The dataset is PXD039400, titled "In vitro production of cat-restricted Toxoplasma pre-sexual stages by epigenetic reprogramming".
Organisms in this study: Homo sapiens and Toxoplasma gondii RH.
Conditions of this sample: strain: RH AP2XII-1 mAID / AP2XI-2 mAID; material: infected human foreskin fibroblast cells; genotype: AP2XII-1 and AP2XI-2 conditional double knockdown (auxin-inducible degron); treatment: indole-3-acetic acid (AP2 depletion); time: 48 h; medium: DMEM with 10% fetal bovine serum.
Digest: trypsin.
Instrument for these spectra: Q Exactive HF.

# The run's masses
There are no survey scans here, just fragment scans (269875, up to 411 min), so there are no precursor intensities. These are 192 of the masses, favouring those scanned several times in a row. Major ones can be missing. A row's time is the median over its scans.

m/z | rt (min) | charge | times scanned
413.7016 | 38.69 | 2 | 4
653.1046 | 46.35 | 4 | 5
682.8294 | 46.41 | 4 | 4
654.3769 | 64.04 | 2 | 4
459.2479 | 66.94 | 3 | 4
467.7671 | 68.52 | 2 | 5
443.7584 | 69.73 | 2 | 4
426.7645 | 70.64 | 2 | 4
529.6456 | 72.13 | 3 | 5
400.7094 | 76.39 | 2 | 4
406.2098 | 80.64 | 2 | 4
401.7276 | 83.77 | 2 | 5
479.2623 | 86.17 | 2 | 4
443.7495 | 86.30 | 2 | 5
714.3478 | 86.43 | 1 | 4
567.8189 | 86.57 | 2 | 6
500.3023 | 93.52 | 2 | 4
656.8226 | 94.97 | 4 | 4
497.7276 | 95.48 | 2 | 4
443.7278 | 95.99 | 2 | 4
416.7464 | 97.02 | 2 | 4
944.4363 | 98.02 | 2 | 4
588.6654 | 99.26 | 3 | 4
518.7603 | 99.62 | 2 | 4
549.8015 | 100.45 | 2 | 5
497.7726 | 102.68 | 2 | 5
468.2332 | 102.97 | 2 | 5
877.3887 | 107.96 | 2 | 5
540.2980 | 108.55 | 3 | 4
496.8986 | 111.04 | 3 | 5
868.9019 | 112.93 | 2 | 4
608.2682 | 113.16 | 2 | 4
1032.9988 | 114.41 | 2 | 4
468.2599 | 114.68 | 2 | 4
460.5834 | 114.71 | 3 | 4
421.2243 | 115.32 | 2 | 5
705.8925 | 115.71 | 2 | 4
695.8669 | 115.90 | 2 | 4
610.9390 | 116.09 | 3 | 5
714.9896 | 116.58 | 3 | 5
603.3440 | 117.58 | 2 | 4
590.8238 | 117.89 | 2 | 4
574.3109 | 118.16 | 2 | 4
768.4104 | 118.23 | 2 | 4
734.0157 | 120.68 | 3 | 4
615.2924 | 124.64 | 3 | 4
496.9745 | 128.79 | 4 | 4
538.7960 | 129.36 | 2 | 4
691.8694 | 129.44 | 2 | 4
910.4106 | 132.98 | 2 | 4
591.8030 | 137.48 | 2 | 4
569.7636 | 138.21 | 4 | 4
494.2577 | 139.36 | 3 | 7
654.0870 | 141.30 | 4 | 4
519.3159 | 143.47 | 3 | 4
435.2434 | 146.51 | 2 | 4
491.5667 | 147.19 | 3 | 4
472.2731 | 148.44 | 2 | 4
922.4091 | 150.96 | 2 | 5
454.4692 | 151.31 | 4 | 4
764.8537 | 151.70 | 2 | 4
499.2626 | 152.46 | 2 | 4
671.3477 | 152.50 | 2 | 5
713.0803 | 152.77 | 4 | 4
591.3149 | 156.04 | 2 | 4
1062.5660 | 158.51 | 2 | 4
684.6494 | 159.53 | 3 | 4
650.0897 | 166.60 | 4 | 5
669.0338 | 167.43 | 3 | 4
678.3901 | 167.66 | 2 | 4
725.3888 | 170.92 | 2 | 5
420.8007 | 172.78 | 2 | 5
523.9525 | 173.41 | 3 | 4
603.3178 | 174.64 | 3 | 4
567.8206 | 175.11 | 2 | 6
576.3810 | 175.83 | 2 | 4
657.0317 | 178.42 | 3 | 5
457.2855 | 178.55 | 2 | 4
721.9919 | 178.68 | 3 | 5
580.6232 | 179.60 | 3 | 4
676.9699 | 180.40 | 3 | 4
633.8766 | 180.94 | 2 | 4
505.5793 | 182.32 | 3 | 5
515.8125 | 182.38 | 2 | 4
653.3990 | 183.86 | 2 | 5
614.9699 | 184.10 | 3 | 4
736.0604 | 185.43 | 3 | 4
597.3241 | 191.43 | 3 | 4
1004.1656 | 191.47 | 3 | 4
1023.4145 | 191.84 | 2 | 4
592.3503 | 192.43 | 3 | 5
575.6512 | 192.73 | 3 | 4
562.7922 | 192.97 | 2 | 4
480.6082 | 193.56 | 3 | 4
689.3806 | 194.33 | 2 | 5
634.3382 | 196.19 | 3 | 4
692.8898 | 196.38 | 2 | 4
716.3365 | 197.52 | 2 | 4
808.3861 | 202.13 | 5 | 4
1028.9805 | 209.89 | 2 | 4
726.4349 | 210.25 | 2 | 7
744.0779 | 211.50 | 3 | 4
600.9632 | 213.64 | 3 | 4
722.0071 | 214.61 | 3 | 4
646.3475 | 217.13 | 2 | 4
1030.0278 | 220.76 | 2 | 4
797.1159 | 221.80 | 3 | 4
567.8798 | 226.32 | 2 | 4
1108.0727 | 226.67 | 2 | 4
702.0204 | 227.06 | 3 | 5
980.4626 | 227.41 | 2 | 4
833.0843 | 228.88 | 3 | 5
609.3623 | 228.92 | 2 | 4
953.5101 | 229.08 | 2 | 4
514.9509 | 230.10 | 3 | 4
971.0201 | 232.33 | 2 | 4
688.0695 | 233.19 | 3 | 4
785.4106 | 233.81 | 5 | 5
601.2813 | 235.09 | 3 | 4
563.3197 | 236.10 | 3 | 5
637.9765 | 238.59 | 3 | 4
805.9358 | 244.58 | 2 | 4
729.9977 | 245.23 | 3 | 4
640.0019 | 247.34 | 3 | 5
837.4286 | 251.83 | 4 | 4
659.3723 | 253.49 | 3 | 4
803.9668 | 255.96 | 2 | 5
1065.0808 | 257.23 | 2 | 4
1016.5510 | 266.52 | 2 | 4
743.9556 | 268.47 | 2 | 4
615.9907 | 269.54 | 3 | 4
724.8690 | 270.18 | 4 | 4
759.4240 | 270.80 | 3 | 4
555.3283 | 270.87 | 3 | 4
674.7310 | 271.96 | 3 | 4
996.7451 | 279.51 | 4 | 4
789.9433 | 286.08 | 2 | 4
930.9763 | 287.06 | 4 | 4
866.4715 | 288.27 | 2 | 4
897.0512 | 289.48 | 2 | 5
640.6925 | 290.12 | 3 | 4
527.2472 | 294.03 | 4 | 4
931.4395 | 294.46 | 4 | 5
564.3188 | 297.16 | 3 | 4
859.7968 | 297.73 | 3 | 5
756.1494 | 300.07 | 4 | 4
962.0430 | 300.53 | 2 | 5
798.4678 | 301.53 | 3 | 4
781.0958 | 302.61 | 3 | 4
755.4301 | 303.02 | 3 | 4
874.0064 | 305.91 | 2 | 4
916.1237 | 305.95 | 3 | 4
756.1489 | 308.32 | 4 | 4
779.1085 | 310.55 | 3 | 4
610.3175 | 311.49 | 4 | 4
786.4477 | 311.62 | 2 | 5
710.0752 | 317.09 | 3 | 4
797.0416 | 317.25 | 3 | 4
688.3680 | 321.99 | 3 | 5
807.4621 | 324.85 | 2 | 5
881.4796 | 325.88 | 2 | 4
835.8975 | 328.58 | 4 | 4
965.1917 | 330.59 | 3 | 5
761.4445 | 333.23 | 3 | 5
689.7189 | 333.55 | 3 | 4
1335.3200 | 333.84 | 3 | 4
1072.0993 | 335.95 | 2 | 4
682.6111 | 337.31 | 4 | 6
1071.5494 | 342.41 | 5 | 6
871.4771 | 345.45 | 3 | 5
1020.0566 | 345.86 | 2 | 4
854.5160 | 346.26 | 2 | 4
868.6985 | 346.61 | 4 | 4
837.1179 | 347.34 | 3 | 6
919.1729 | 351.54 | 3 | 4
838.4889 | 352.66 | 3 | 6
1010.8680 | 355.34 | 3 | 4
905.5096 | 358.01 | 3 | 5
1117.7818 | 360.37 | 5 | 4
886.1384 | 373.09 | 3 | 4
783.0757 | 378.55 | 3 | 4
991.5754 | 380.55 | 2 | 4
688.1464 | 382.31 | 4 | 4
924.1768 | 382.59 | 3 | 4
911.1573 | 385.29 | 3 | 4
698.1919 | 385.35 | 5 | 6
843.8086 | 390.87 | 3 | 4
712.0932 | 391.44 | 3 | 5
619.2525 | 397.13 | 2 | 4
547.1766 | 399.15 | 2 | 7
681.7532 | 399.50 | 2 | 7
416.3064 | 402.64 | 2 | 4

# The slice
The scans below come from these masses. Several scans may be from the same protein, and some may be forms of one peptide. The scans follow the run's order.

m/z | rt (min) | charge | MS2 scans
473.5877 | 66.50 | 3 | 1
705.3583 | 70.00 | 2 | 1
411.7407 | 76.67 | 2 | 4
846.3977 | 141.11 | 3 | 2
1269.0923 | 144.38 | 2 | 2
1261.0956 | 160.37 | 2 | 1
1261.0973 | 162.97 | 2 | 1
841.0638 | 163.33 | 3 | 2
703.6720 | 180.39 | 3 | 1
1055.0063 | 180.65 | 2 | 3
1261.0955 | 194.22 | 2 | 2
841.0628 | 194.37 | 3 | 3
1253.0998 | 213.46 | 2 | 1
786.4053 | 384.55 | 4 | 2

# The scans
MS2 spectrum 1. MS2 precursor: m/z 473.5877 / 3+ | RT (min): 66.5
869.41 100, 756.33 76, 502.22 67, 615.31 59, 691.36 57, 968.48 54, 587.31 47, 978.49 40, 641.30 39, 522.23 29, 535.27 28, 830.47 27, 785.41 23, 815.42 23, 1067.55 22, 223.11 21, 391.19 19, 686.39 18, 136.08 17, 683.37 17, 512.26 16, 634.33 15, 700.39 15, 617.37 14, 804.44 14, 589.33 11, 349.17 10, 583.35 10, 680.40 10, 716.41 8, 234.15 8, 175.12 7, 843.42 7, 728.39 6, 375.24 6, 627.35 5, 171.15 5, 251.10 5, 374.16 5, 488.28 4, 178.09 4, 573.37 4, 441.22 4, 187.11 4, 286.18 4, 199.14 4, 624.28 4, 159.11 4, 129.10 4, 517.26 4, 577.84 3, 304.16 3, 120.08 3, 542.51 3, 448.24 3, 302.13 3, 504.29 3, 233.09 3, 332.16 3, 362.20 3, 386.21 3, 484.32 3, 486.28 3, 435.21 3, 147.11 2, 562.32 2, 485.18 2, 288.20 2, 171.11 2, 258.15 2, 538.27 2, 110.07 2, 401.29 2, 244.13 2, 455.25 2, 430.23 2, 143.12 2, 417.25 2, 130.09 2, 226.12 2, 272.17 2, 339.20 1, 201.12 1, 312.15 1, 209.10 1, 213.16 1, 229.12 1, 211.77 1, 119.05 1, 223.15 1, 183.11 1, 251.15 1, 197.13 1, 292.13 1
Annotated peaks: y1 = 147.11 | y2 = 234.15 | y3 = 349.17 | y4 = 448.24 | y5 = 535.27 | y7 = 691.36 | y8 = 804.44 | b3 = 374.16 | b4 = 502.22 | b5 = 615.31 | b6 = 728.39 | b7 = 785.41 | y1-H2O = 129.10 | y1-NH3 = 130.09 | y4-H2O = 430.23 | y5-H2O = 517.26 | a5 = 587.31 | a6 = 700.39 | int GVS-H2O = 226.12 | int GVS = 244.13 | int VSV = 286.18 | int SVD = 302.13
Sequences that fit:
  RGC[+57.0215]QLLGVSVDSK - 0.99

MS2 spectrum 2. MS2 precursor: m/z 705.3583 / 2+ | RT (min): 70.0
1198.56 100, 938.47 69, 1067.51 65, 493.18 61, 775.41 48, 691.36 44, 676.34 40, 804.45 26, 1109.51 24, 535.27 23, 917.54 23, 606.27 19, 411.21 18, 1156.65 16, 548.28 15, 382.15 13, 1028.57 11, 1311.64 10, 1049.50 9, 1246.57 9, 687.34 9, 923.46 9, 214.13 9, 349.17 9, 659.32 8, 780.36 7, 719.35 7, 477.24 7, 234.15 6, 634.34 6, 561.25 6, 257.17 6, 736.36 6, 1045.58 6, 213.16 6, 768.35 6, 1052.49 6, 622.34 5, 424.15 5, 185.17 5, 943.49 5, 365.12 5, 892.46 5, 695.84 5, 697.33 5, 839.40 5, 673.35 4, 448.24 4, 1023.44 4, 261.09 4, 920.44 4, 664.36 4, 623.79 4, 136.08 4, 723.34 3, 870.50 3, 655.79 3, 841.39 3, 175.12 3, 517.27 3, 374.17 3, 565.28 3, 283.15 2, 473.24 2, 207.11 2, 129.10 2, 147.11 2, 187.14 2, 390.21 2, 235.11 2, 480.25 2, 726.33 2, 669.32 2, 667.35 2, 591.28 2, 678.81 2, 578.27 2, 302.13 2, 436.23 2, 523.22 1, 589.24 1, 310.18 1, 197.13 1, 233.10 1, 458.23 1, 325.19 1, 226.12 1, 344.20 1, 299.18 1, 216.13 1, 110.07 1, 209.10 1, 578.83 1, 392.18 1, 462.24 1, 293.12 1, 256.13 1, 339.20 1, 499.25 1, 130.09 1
Against scan 1, this peptide measures about 9.04 Da lighter. The peaks in common include scan 1's y1, y2, y3, y4, y5, y7 and y8. Moved by the same mass: that scan's b3 to 365.12, b4 to 493.18, b5 to 606.27, b6 to 719.35.
Annotated peaks: y1 = 147.11 | y2 = 234.15 | y3 = 349.17 | y4 = 448.24 | y5 = 535.27 | y6 = 634.34 | y7 = 691.36 | y8 = 804.45 | y9 = 917.54 | y10 = 1045.58 | b2 = 214.13 | b3 = 365.12 | b4 = 493.18 | b5 = 606.27 | b6 = 719.35 | y1-H2O = 129.10 | y1-NH3 = 130.09 | y2-H2O = 216.13 | y5-H2O = 517.27 | y7-H2O = 673.35 | y10-NH3 = 1028.57 | b5-NH3 = 589.24 | b12-NH3 = 1246.57 | b12-NH3^2+ = 623.79 | a5 = 578.27 | int SVD = 302.13
Sequences that fit:
  RGC[+47.9847]QLLGVSVDSK - 0.90

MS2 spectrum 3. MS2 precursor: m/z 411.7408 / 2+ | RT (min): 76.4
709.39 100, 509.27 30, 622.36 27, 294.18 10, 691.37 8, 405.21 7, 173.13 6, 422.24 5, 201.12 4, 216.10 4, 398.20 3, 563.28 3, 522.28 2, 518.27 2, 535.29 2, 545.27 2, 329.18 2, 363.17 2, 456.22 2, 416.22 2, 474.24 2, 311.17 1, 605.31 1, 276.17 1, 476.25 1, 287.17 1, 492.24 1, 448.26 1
Annotated peaks: y2 = 294.18 | y3 = 422.24 | y4 = 509.27 | y5 = 622.36 | y6 = 709.39 | b2 = 201.12 | y2-H2O = 276.17 | y3-NH3 = 405.21 | y4-NH3 = 492.24 | y6-H2O = 691.37 | a2 = 173.13 | int SQ = 216.10 | int LSQ-H2O = 311.17 | int LSQ = 329.18 | int SQF = 363.17 | int SLSQ = 416.22 | int LSQF = 476.25
Sequences that fit:
  ISLSQFK - 0.99

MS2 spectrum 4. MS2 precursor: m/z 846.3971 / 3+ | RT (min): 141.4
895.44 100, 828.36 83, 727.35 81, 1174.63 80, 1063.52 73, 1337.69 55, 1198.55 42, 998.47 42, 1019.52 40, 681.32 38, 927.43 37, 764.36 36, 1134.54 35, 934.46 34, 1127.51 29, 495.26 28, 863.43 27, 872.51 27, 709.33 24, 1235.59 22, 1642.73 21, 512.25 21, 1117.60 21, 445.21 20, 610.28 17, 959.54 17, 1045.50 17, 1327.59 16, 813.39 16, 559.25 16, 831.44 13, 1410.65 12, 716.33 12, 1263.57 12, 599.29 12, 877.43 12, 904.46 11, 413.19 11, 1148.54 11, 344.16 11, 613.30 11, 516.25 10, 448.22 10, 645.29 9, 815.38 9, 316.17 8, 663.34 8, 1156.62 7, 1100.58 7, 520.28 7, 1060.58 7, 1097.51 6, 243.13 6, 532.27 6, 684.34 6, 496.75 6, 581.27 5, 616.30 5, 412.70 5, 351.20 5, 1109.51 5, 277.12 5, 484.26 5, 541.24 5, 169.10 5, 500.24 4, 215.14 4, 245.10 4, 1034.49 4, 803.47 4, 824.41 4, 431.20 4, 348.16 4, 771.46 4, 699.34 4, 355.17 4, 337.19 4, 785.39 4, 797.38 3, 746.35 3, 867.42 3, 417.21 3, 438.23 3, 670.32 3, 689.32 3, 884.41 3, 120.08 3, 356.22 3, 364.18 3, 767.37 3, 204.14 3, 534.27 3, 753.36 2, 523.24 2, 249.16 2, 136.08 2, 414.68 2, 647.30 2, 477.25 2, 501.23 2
Annotated peaks: y2 = 204.14 | y3 = 351.20 | y4 = 438.23 | y5 = 495.26 | y6 = 610.28 | y7 = 681.32 | y8 = 828.36 | y8^2+ = 414.68 | y9 = 927.43 | y10 = 998.47 | y11 = 1127.51 | y12 = 1198.55 | y13 = 1327.59 | y16 = 1642.73 | b2 = 169.10 | b4 = 413.19 | b5 = 512.25 | b6 = 599.29 | b7 = 727.35 | b8 = 824.41 | b9 = 895.44 | b11 = 1063.52 | y5-H2O = 477.25 | y8-CH4SO = 764.36 | y9-CH4SO = 863.43 | y10-CH4SO = 934.46 | y11-H2O = 1109.51 | y12-CH4SO = 1134.54 | y14-CH4SO = 1410.65 | b6-H2O = 581.27 | b7-H2O = 709.33 | b9-H2O = 877.43 | b11-H2O = 1045.50 | a5 = 484.26 | int PM[+15.9949] = 245.10 | int FE = 277.12 | int PAF = 316.17 | int PAPA = 337.19 | int PM[+15.9949]V = 344.16 | int AFE = 348.16 | int PM[+15.9949]VS = 431.20 | int PAFE = 445.21 | int PAFEA = 516.25 | int PM[+15.9949]VSQ = 559.25 | int PAPAFE = 613.30 | int PAFEAE = 645.29 | Imm-F = 120.08
Sequences that fit:
  PAPM[+15.9949]VSQPAPAFEAEAVM[+15.9949]ADGSFGK - 0.99

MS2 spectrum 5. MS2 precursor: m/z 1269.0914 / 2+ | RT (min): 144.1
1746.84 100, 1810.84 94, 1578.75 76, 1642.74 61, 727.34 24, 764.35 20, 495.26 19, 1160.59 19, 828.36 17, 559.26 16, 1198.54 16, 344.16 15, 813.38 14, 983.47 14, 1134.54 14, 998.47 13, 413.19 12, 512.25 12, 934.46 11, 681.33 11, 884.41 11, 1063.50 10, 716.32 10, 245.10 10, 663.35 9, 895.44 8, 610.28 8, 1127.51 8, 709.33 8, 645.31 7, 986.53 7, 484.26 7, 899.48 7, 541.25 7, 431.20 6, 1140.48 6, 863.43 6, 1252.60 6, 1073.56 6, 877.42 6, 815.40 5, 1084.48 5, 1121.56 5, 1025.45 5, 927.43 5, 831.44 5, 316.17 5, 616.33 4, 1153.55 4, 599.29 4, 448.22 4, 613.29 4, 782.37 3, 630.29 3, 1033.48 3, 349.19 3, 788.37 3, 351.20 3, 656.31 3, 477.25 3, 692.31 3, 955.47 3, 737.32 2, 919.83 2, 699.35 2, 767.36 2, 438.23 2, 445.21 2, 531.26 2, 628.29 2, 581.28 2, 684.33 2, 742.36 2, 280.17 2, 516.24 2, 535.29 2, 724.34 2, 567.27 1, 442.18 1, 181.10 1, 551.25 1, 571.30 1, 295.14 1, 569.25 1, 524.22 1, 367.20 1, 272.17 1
Same neutral mass as scan 4, at another charge, but 3 min later. Shared peaks include that scan's y6, y7, y8, y9, y10, y11, y12 and y16.
Annotated peaks: y3 = 351.20 | y4 = 438.23 | y5 = 495.26 | y6 = 610.28 | y7 = 681.33 | y8 = 828.36 | y9 = 927.43 | y10 = 998.47 | y11 = 1127.51 | y12 = 1198.54 | y16 = 1642.74 | y18 = 1810.84 | b4 = 413.19 | b5 = 512.25 | b6 = 599.29 | b7 = 727.34 | b9 = 895.44 | y5-H2O = 477.25 | y9-CH4SO = 863.43 | y11-CH4SO = 1063.50 | y12-CH4SO = 1134.54 | y15-H2O^2+ = 764.35 | y16-CH4SO = 1578.75 | y18-CH4SO = 1746.84 | b4-CH4SO = 349.19 | b6-CH4SO = 535.29 | b6-H2O = 581.28 | b7-CH4SO = 663.35 | b7-H2O = 709.33 | b9-CH4SO = 831.44 | b9-H2O = 877.42 | a5 = 484.26 | a7 = 699.35 | int PM[+15.9949] = 245.10 | int PAF = 316.17 | int PM[+15.9949]V = 344.16 | int PM[+15.9949]VS = 431.20 | int PAFE = 445.21 | int PAFEA = 516.24 | int PM[+15.9949]VSQ = 559.26
Sequences that fit:
  PAPM[+15.9949]VSQPAPAFEAEAVM[+15.9949]ADGSFGK - 0.99

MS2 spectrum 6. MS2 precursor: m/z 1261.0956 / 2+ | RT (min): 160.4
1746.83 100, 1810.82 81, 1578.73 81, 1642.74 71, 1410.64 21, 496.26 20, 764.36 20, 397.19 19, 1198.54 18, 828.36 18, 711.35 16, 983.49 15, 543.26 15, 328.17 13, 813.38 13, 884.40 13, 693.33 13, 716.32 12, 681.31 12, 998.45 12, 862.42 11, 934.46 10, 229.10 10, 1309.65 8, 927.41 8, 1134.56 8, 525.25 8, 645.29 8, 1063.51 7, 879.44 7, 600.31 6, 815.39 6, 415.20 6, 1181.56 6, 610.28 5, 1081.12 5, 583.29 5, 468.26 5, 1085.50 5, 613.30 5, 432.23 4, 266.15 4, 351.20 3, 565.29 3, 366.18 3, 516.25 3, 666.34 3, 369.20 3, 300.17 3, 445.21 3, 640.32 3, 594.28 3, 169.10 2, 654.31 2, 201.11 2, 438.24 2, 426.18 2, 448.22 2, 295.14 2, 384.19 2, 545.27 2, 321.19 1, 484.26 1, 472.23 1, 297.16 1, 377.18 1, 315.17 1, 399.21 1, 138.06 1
Compared with scan 5, the neutral mass is about 15.99 Da lighter. The peaks in common include scan 5's y6, y7, y8, y9, y10, y12, y16 and y18. Shifted by that mass: scan 5's b4 to 397.19, b5 to 496.26, b6 to 583.29, b7 to 711.35, b9 to 879.44.
Annotated peaks: y3 = 351.20 | y4 = 438.24 | y6 = 610.28 | y7 = 681.31 | y8 = 828.36 | y9 = 927.41 | y10 = 998.45 | y12 = 1198.54 | y16 = 1642.74 | y18 = 1810.82 | b2 = 169.10 | b3 = 266.15 | b4 = 397.19 | b5 = 496.26 | b6 = 583.29 | b7 = 711.35 | b9 = 879.44 | y8-CH4SO = 764.36 | y10-CH4SO = 934.46 | y11-CH4SO = 1063.51 | y18-CH4SO = 1746.83 | b6-H2O = 565.29 | b7-H2O = 693.33 | b9-NH3 = 862.42 | a4 = 369.20 | a5 = 468.26 | int PM-CO = 201.11 | int PM = 229.10 | int QPA = 297.16 | int VSQ = 315.17 | int PMV = 328.17 | int SQPA = 384.19 | int APMV = 399.21 | int PMVS = 415.20 | int PAFE = 445.21 | int PAPAF = 484.26 | int PAFEA = 516.25 | int PMVSQ = 543.26 | int PAPAFE = 613.30 | int PAFEAE = 645.29
Sequences that fit:
  PAPMVSQPAPAFEAEAVM[+15.9949]ADGSFGK - 0.99

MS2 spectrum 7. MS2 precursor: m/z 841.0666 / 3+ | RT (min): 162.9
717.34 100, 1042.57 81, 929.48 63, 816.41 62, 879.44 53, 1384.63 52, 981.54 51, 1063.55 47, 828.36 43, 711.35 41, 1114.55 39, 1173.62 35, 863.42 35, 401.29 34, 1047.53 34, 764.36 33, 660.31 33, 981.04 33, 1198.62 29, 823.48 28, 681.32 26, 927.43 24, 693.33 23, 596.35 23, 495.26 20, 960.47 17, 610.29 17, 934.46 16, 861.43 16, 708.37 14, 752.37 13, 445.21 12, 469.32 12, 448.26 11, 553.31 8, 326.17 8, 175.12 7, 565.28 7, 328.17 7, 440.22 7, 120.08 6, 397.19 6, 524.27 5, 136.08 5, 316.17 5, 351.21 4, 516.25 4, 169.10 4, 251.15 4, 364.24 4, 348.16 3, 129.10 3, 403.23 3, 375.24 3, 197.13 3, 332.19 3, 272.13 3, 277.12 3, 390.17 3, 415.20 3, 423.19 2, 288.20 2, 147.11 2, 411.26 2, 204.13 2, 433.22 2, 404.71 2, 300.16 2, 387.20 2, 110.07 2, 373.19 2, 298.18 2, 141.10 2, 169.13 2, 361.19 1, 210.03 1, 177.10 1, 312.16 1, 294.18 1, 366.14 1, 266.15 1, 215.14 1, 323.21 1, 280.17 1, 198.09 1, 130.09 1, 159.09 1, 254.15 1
The same neutral mass as scan 6, at another charge, but 3 min later. The peaks in common include that scan's b4, b7, b9, y3, y6, y7, y8 and y9.
Annotated peaks: y1 = 147.11 | y2 = 204.13 | y3 = 351.21 | y5 = 495.26 | y6 = 610.29 | y7 = 681.32 | y8 = 828.36 | y9 = 927.43 | b2 = 169.10 | b3 = 266.15 | b4 = 397.19 | b7 = 711.35 | b9 = 879.44 | b11 = 1047.53 | y1-H2O = 129.10 | y1-NH3 = 130.09 | y8-CH4SO = 764.36 | y9-CH4SO = 863.42 | y10-CH4SO = 934.46 | b6-H2O = 565.28 | b7-H2O = 693.33 | b9-H2O = 861.43 | a2 = 141.10 | int AEA = 272.13 | int EAV = 300.16 | int PAF = 316.17 | int PMV = 328.17 | int AFE = 348.16 | int APAF = 387.20 | int PAFE = 445.21 | int PAFEA = 516.25 | Imm-F = 120.08
Sequences that fit:
  PAPMVSQPAPAFEAEAVM[+15.9949]ADGSFGK - 0.99
Probable co-eluting peptide: GFYDGVLLVGPC[+57.0215]AGQK, charge 2, m/z 840.93; its peaks: y3 = 332.19 | y4 = 403.23 | y6 = 660.31 | y7 = 717.34 | b7 = 752.37 | y8 = 816.41 | y10 = 1042.57

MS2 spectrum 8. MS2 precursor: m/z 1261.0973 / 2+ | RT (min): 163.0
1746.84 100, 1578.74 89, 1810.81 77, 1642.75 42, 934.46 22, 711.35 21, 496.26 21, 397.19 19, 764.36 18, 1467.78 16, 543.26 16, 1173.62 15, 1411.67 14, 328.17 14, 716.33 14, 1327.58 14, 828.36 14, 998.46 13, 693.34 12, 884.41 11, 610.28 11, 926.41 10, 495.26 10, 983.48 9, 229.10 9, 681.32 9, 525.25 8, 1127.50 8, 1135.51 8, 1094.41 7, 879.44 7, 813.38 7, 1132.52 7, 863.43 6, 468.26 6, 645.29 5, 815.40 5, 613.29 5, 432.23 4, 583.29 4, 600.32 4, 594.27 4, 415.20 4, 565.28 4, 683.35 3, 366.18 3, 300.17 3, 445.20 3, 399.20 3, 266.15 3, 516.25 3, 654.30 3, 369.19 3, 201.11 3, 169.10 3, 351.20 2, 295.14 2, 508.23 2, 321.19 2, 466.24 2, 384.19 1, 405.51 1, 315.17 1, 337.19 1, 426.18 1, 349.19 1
Same neutral mass as scan 7, at another charge and at about the same time. Shared peaks include scan 7's b4, b7, b9, y3, y5, y6, y7 and y8.
Annotated peaks: y3 = 351.20 | y5 = 495.26 | y6 = 610.28 | y7 = 681.32 | y8 = 828.36 | y10 = 998.46 | y11 = 1127.50 | y13 = 1327.58 | y16 = 1642.75 | y18 = 1810.81 | b2 = 169.10 | b3 = 266.15 | b4 = 397.19 | b5 = 496.26 | b6 = 583.29 | b7 = 711.35 | b9 = 879.44 | y8-CH4SO = 764.36 | y9-CH4SO = 863.43 | y10-CH4SO = 934.46 | y16-CH4SO = 1578.74 | y18-CH4SO = 1746.84 | b6-H2O = 565.28 | b7-H2O = 693.34 | a4 = 369.19 | a5 = 468.26 | a7 = 683.35 | int PM-CO = 201.11 | int PM = 229.10 | int VSQ = 315.17 | int PMV = 328.17 | int PAPA = 337.19 | int SQPA = 384.19 | int APMV = 399.20 | int PMVS = 415.20 | int PAFE = 445.20 | int PAFEA = 516.25 | int PMVSQ = 543.26 | int PAFEAE = 645.29
Sequences that fit:
  PAPMVSQPAPAFEAEAVM[+15.9949]ADGSFGK - 0.99

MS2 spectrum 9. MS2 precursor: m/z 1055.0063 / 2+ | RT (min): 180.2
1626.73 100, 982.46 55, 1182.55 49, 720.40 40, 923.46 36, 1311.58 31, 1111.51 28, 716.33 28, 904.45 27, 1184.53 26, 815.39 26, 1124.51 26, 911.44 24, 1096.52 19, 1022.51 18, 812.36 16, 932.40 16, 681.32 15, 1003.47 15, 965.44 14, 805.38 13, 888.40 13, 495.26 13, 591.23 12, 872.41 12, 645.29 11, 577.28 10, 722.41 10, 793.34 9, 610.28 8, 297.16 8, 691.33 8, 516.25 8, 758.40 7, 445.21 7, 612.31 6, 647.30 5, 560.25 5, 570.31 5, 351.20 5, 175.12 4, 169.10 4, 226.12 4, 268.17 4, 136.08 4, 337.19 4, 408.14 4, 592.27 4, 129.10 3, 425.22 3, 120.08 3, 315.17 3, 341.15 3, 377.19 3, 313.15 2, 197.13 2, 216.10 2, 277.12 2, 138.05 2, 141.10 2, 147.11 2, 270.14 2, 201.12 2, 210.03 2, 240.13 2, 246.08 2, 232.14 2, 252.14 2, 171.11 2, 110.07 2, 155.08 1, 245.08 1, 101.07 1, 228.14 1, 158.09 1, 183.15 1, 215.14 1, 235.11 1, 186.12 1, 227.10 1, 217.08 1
Relative to scan 6, this peptide measures about 412.18 Da lighter. The peaks in common include that scan's y3, y6 and y7.
Annotated peaks: y1 = 147.11 | y3 = 351.20 | y5 = 495.26 | y6 = 610.28 | y7 = 681.32 | y8 = 812.36 | y9 = 911.44 | y10 = 982.46 | y11 = 1111.51 | y12 = 1182.55 | y13 = 1311.58 | y16 = 1626.73 | b3 = 315.17 | y1-H2O = 129.10 | y2-H2O = 186.12 | y6-H2O = 592.27 | y10-NH3 = 965.44 | y13-H2O^2+ = 647.30 | b2-H2O = 169.10 | b3-H2O = 297.16 | int AV = 171.11 | int SQ = 216.10 | int QP = 226.12 | int SF = 235.11 | int APA = 240.13 | int FE = 277.12 | int SQP = 313.15 | int PAPA = 337.19 | int PAFE = 445.21 | int PAFEA = 516.25 | int PAFEAE = 645.29 | Imm-Q = 101.07 | Imm-F = 120.08
Sequences that fit:
  VSQPAPAFEAEAVMADGSFGK - 0.99

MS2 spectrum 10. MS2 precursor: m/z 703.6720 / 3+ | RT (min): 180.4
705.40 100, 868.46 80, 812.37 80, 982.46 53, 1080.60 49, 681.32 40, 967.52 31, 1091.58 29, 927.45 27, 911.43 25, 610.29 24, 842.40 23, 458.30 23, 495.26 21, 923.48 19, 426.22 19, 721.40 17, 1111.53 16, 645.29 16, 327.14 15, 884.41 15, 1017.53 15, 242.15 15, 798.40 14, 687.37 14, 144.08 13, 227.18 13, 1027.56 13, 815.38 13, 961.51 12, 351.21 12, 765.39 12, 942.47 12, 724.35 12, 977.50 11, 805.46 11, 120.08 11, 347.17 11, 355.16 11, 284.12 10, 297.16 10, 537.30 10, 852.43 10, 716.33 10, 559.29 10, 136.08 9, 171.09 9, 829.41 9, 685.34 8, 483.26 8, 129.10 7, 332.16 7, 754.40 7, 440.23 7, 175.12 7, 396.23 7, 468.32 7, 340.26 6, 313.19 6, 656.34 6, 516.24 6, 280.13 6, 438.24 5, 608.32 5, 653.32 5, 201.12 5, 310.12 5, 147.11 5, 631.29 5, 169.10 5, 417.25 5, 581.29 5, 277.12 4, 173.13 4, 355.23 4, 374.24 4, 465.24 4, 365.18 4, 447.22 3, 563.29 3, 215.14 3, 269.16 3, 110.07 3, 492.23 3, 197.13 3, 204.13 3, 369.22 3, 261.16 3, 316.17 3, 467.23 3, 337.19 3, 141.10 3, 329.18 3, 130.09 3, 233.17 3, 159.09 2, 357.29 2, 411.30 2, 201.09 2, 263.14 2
The same neutral mass as scan 9, at another charge and at about the same time. Recurring here: scan 9's y1, y3, y5, y6, y7, y8, y9 and y10.
Annotated peaks: y1 = 147.11 | y2 = 204.13 | y3 = 351.21 | y4 = 438.24 | y5 = 495.26 | y6 = 610.29 | y7 = 681.32 | y8 = 812.37 | y9 = 911.43 | y10 = 982.46 | b5 = 483.26 | y1-H2O = 129.10 | y1-NH3 = 130.09 | y7-H2O^2+ = 332.16 | b2-H2O = 169.10 | b3-H2O = 297.16 | int PAF = 316.17 | int PAPA = 337.19 | int PAFEA = 516.24 | int PAFEAE = 645.29 | Imm-F = 120.08
Sequences that fit:
  VSQPAPAFEAEAVMADGSFGK - 0.99

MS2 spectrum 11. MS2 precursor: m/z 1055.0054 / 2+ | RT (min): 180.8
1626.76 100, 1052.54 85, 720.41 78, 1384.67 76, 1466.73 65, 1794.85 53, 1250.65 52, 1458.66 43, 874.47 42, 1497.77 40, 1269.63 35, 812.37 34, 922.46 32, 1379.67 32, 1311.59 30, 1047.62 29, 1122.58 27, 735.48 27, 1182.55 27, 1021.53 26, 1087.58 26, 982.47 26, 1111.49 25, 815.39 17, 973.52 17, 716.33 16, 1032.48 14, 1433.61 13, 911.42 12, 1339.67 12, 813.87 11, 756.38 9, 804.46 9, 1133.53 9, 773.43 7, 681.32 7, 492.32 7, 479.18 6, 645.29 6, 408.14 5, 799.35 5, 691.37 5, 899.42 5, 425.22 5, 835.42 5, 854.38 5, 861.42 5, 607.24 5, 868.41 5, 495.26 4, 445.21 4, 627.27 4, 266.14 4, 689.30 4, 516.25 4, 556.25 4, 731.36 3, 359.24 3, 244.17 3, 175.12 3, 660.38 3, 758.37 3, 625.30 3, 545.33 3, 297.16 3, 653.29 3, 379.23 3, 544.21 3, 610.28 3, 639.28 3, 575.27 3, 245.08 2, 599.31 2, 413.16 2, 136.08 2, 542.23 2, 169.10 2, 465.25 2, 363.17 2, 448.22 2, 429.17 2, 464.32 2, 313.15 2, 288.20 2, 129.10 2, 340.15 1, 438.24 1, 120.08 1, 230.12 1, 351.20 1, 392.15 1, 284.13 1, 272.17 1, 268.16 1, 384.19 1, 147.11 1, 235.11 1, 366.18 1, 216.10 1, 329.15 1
The same precursor as scan 9. Shared peaks include scan 9's y7, y8, y9, y10, y11, y12, y13 and y16.
Annotated peaks: y1 = 147.11 | y3 = 351.20 | y4 = 438.24 | y5 = 495.26 | y6 = 610.28 | y7 = 681.32 | y8 = 812.37 | y9 = 911.42 | y10 = 982.47 | y11 = 1111.49 | y11^2+ = 556.25 | y12 = 1182.55 | y13 = 1311.59 | y14 = 1458.66 | y16 = 1626.76 | y16^2+ = 813.87 | y18 = 1794.85 | y1-H2O = 129.10 | b2-H2O = 169.10 | b3-H2O = 297.16 | b5-H2O = 465.25 | int SQP = 313.15 | int SQPA = 384.19 | int PAFE = 445.21 | int PAFEA = 516.25 | Imm-F = 120.08
Sequences that fit:
  VSQPAPAFEAEAVMADGSFGK - 0.99

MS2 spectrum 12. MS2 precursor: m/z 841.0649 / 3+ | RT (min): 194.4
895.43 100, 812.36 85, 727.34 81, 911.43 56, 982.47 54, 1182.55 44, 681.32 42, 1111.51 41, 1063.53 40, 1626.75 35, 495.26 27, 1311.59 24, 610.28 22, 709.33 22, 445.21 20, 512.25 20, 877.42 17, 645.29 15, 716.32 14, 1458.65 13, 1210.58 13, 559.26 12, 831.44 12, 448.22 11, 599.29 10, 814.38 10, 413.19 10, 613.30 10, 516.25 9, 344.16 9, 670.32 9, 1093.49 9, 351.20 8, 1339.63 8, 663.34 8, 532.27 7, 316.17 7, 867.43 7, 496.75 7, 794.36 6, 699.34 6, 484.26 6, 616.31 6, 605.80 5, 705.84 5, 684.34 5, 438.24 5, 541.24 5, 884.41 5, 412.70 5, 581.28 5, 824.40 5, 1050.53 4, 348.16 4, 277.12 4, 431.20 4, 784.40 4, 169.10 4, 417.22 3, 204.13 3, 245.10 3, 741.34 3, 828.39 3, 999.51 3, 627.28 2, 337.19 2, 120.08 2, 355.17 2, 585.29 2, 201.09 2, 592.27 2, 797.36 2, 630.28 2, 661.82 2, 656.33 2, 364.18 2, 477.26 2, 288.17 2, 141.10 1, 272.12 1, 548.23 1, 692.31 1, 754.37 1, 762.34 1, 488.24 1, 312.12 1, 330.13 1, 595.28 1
Same neutral mass as scan 6, in a different charge state, but 34 min later. A modification may sit on another residue here, which would move the fragments between the two sites. Shared peaks include scan 6's b2, y3, y4, y6 and y7.
Annotated peaks: y2 = 204.13 | y3 = 351.20 | y4 = 438.24 | y5 = 495.26 | y6 = 610.28 | y7 = 681.32 | y8 = 812.36 | y9 = 911.43 | y10 = 982.47 | y11 = 1111.51 | y12 = 1182.55 | y13 = 1311.59 | y14 = 1458.65 | y16 = 1626.75 | b2 = 169.10 | b4 = 413.19 | b5 = 512.25 | b6 = 599.29 | b7 = 727.34 | b8 = 824.40 | b9 = 895.43 | b11 = 1063.53 | b13 = 1339.63 | y6-H2O = 592.27 | y8-H2O = 794.36 | y11-H2O = 1093.49 | b6-H2O = 581.28 | b7-H2O = 709.33 | b9-CH4SO = 831.44 | b9-H2O = 877.42 | a2 = 141.10 | a5 = 484.26 | int EA = 201.09 | int PM[+15.9949] = 245.10 | int AEA = 272.12 | int FE = 277.12 | int EAE-H2O = 312.12 | int PAF = 316.17 | int EAE = 330.13 | int PAPA = 337.19 | int PM[+15.9949]V = 344.16 | int AFE = 348.16 | int PM[+15.9949]VS = 431.20 | int PAFE = 445.21 | int PAFEA = 516.25 | int PM[+15.9949]VSQ = 559.26 | int PAPAFE = 613.30 | int PAFEAE = 645.29 | Imm-F = 120.08
Sequences that fit:
  PAPM[+15.9949]VSQPAPAFEAEAVMADGSFGK - 0.99

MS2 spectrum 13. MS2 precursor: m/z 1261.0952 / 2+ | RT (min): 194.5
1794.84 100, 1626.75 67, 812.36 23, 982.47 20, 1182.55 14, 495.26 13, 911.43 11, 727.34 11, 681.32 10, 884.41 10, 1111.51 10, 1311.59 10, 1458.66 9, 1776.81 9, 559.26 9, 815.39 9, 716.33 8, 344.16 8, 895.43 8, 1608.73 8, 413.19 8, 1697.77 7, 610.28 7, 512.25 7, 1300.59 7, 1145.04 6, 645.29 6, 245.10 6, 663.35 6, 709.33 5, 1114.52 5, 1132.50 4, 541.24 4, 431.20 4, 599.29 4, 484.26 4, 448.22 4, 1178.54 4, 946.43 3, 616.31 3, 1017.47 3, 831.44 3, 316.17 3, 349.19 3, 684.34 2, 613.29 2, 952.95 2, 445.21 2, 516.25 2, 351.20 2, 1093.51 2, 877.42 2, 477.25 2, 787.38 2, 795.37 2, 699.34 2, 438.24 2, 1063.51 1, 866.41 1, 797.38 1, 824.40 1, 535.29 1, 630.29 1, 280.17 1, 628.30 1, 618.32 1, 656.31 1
The same precursor as scan 6, but 34 min later. A modification may sit on another residue here, which would move the fragments between the two sites. Recurring here: scan 6's y3, y4, y6 and y7.
Annotated peaks: y3 = 351.20 | y4 = 438.24 | y5 = 495.26 | y6 = 610.28 | y7 = 681.32 | y8 = 812.36 | y9 = 911.43 | y10 = 982.47 | y11 = 1111.51 | y12 = 1182.55 | y13 = 1311.59 | y14 = 1458.66 | y16 = 1626.75 | y17 = 1697.77 | y18 = 1794.84 | b4 = 413.19 | b5 = 512.25 | b6 = 599.29 | b7 = 727.34 | b8 = 824.40 | b9 = 895.43 | y5-H2O = 477.25 | y11-H2O = 1093.51 | y16-H2O = 1608.73 | y18-H2O = 1776.81 | y19-H2O^2+ = 952.95 | b4-CH4SO = 349.19 | b7-CH4SO = 663.35 | b7-H2O = 709.33 | a5 = 484.26 | int PM[+15.9949] = 245.10 | int PM[+15.9949]V = 344.16 | int PM[+15.9949]VS = 431.20 | int PAFE = 445.21 | int PAFEA = 516.25 | int PM[+15.9949]VSQ = 559.26 | int PAFEAE = 645.29
Sequences that fit:
  PAPM[+15.9949]VSQPAPAFEAEAVMADGSFGK - 0.99

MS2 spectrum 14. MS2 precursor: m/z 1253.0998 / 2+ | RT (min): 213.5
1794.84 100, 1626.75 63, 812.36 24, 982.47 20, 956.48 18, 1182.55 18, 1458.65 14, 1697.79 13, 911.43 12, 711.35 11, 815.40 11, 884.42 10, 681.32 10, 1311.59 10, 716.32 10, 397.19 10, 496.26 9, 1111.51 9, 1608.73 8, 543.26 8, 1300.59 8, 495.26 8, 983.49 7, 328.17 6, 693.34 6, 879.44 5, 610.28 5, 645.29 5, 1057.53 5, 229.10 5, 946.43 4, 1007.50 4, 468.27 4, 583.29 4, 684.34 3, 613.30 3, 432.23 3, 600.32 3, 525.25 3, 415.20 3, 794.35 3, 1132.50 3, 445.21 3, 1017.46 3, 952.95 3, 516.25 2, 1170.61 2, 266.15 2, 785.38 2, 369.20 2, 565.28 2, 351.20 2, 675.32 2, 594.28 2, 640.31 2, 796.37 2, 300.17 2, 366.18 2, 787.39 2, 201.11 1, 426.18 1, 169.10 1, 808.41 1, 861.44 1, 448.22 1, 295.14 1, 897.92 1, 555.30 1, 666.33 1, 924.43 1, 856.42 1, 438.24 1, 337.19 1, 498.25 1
Compared with scan 12, this peptide measures about 15.99 Da lighter. The peaks in common include scan 12's y8, y9, y10, y11, y12, y13, y14 and y16. Moved by the same mass: scan 12's b4 to 397.19, b5 to 496.26, b6 to 583.29, b7 to 711.35, b8 to 808.41.
Annotated peaks: y3 = 351.20 | y4 = 438.24 | y5 = 495.26 | y6 = 610.28 | y7 = 681.32 | y8 = 812.36 | y9 = 911.43 | y10 = 982.47 | y11 = 1111.51 | y12 = 1182.55 | y13 = 1311.59 | y14 = 1458.65 | y16 = 1626.75 | y17 = 1697.79 | y18 = 1794.84 | y18^2+ = 897.92 | b2 = 169.10 | b3 = 266.15 | b4 = 397.19 | b5 = 496.26 | b6 = 583.29 | b7 = 711.35 | b8 = 808.41 | b9 = 879.44 | y8-H2O = 794.35 | y16-H2O = 1608.73 | y19-H2O^2+ = 952.95 | b6-H2O = 565.28 | b7-H2O = 693.34 | b9-H2O = 861.44 | a4 = 369.20 | a5 = 468.27 | a6 = 555.30 | int PM-CO = 201.11 | int PM = 229.10 | int PMV = 328.17 | int PAPA = 337.19 | int PMVS = 415.20 | int PAFE = 445.21 | int PAFEA = 516.25 | int PMVSQ = 543.26 | int PAPAFE = 613.30 | int PMVSQP = 640.31 | int PAFEAE = 645.29
Sequences that fit:
  PAPMVSQPAPAFEAEAVMADGSFGK - 0.99

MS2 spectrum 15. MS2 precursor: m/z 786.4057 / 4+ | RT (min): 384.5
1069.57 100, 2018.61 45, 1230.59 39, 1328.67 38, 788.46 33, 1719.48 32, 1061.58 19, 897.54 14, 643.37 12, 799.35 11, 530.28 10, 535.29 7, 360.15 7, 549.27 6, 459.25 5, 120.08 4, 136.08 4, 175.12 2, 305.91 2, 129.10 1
Annotated peaks: y1 = 175.12 | y3 = 459.25 | y4 = 530.28 | y5 = 643.37 | y9 = 1069.57 | y9^2+ = 535.29 | y11 = 1328.67 | b7 = 897.54 | int PFD = 360.15 | Imm-F = 120.08 | Imm-Y = 136.08
Sequences that fit:
  KYVVLFFYPFDFTFVC[+57.0215]PSEILAFHR - 0.90

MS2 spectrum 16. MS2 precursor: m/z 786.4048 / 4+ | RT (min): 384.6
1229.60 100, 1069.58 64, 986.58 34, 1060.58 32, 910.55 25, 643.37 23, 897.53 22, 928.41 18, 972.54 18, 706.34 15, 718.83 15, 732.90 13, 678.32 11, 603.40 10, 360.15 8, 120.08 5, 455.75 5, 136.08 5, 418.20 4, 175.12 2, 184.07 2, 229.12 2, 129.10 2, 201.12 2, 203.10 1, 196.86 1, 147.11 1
The same precursor as scan 15 and at about the same time. Recurring here: scan 15's b7, y1, y5 and y9.
Annotated peaks: y1 = 175.12 | y5 = 643.37 | y8 = 972.54 | y9 = 1069.58 | y10 = 1229.60 | b5 = 603.40 | b7 = 897.53 | b8 = 1060.58 | int PFD = 360.15 | Imm-F = 120.08 | Imm-Y = 136.08
Sequences that fit:
  KYVVLFFYPFDFTFVC[+57.0215]PSEILAFHR - 0.90

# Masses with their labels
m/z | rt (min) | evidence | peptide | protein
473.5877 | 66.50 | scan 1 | RGC[+57.0215]QLLGVSVDSK | Peroxiredoxin (A0A0F7V741)
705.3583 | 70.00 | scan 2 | RGC[+47.9847]QLLGVSVDSK | Peroxiredoxin (A0A0F7V741)
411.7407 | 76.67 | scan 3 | ISLSQFK | Peroxiredoxin (A0A0F7V741)
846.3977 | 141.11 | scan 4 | PAPM[+15.9949]VSQPAPAFEAEAVM[+15.9949]ADGSFGK | Peroxiredoxin (A0A0F7V741)
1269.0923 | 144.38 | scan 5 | PAPM[+15.9949]VSQPAPAFEAEAVM[+15.9949]ADGSFGK | Peroxiredoxin (A0A0F7V741)
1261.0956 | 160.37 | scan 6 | PAPMVSQPAPAFEAEAVM[+15.9949]ADGSFGK | Peroxiredoxin (A0A0F7V741)
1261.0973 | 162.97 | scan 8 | PAPMVSQPAPAFEAEAVM[+15.9949]ADGSFGK | Peroxiredoxin (A0A0F7V741)
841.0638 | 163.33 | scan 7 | PAPMVSQPAPAFEAEAVM[+15.9949]ADGSFGK | Peroxiredoxin (A0A0F7V741)
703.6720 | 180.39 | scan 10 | VSQPAPAFEAEAVMADGSFGK | Peroxiredoxin (A0A0F7V741)
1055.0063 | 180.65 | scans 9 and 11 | VSQPAPAFEAEAVMADGSFGK | Peroxiredoxin (A0A0F7V741)
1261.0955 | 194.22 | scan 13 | PAPM[+15.9949]VSQPAPAFEAEAVMADGSFGK | Peroxiredoxin (A0A0F7V741)
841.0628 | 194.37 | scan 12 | PAPM[+15.9949]VSQPAPAFEAEAVMADGSFGK | Peroxiredoxin (A0A0F7V741)
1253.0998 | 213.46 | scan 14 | PAPMVSQPAPAFEAEAVMADGSFGK | Peroxiredoxin (A0A0F7V741)
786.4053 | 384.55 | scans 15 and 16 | KYVVLFFYPFDFTFVC[+57.0215]PSEILAFHR | Peroxiredoxin (A0A0F7V741)

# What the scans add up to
- Scans 1, 2, 3, 4, 5, 6, 7, 8, 9, 10, 11, 12, 13, 14, 15 and 16: 5 peptides of Peroxiredoxin (BN1205_006520, A0A0F7V741, Toxoplasma gondii). These scans cover residues 2-33, 36-60 and 68-80 of its 196 residues.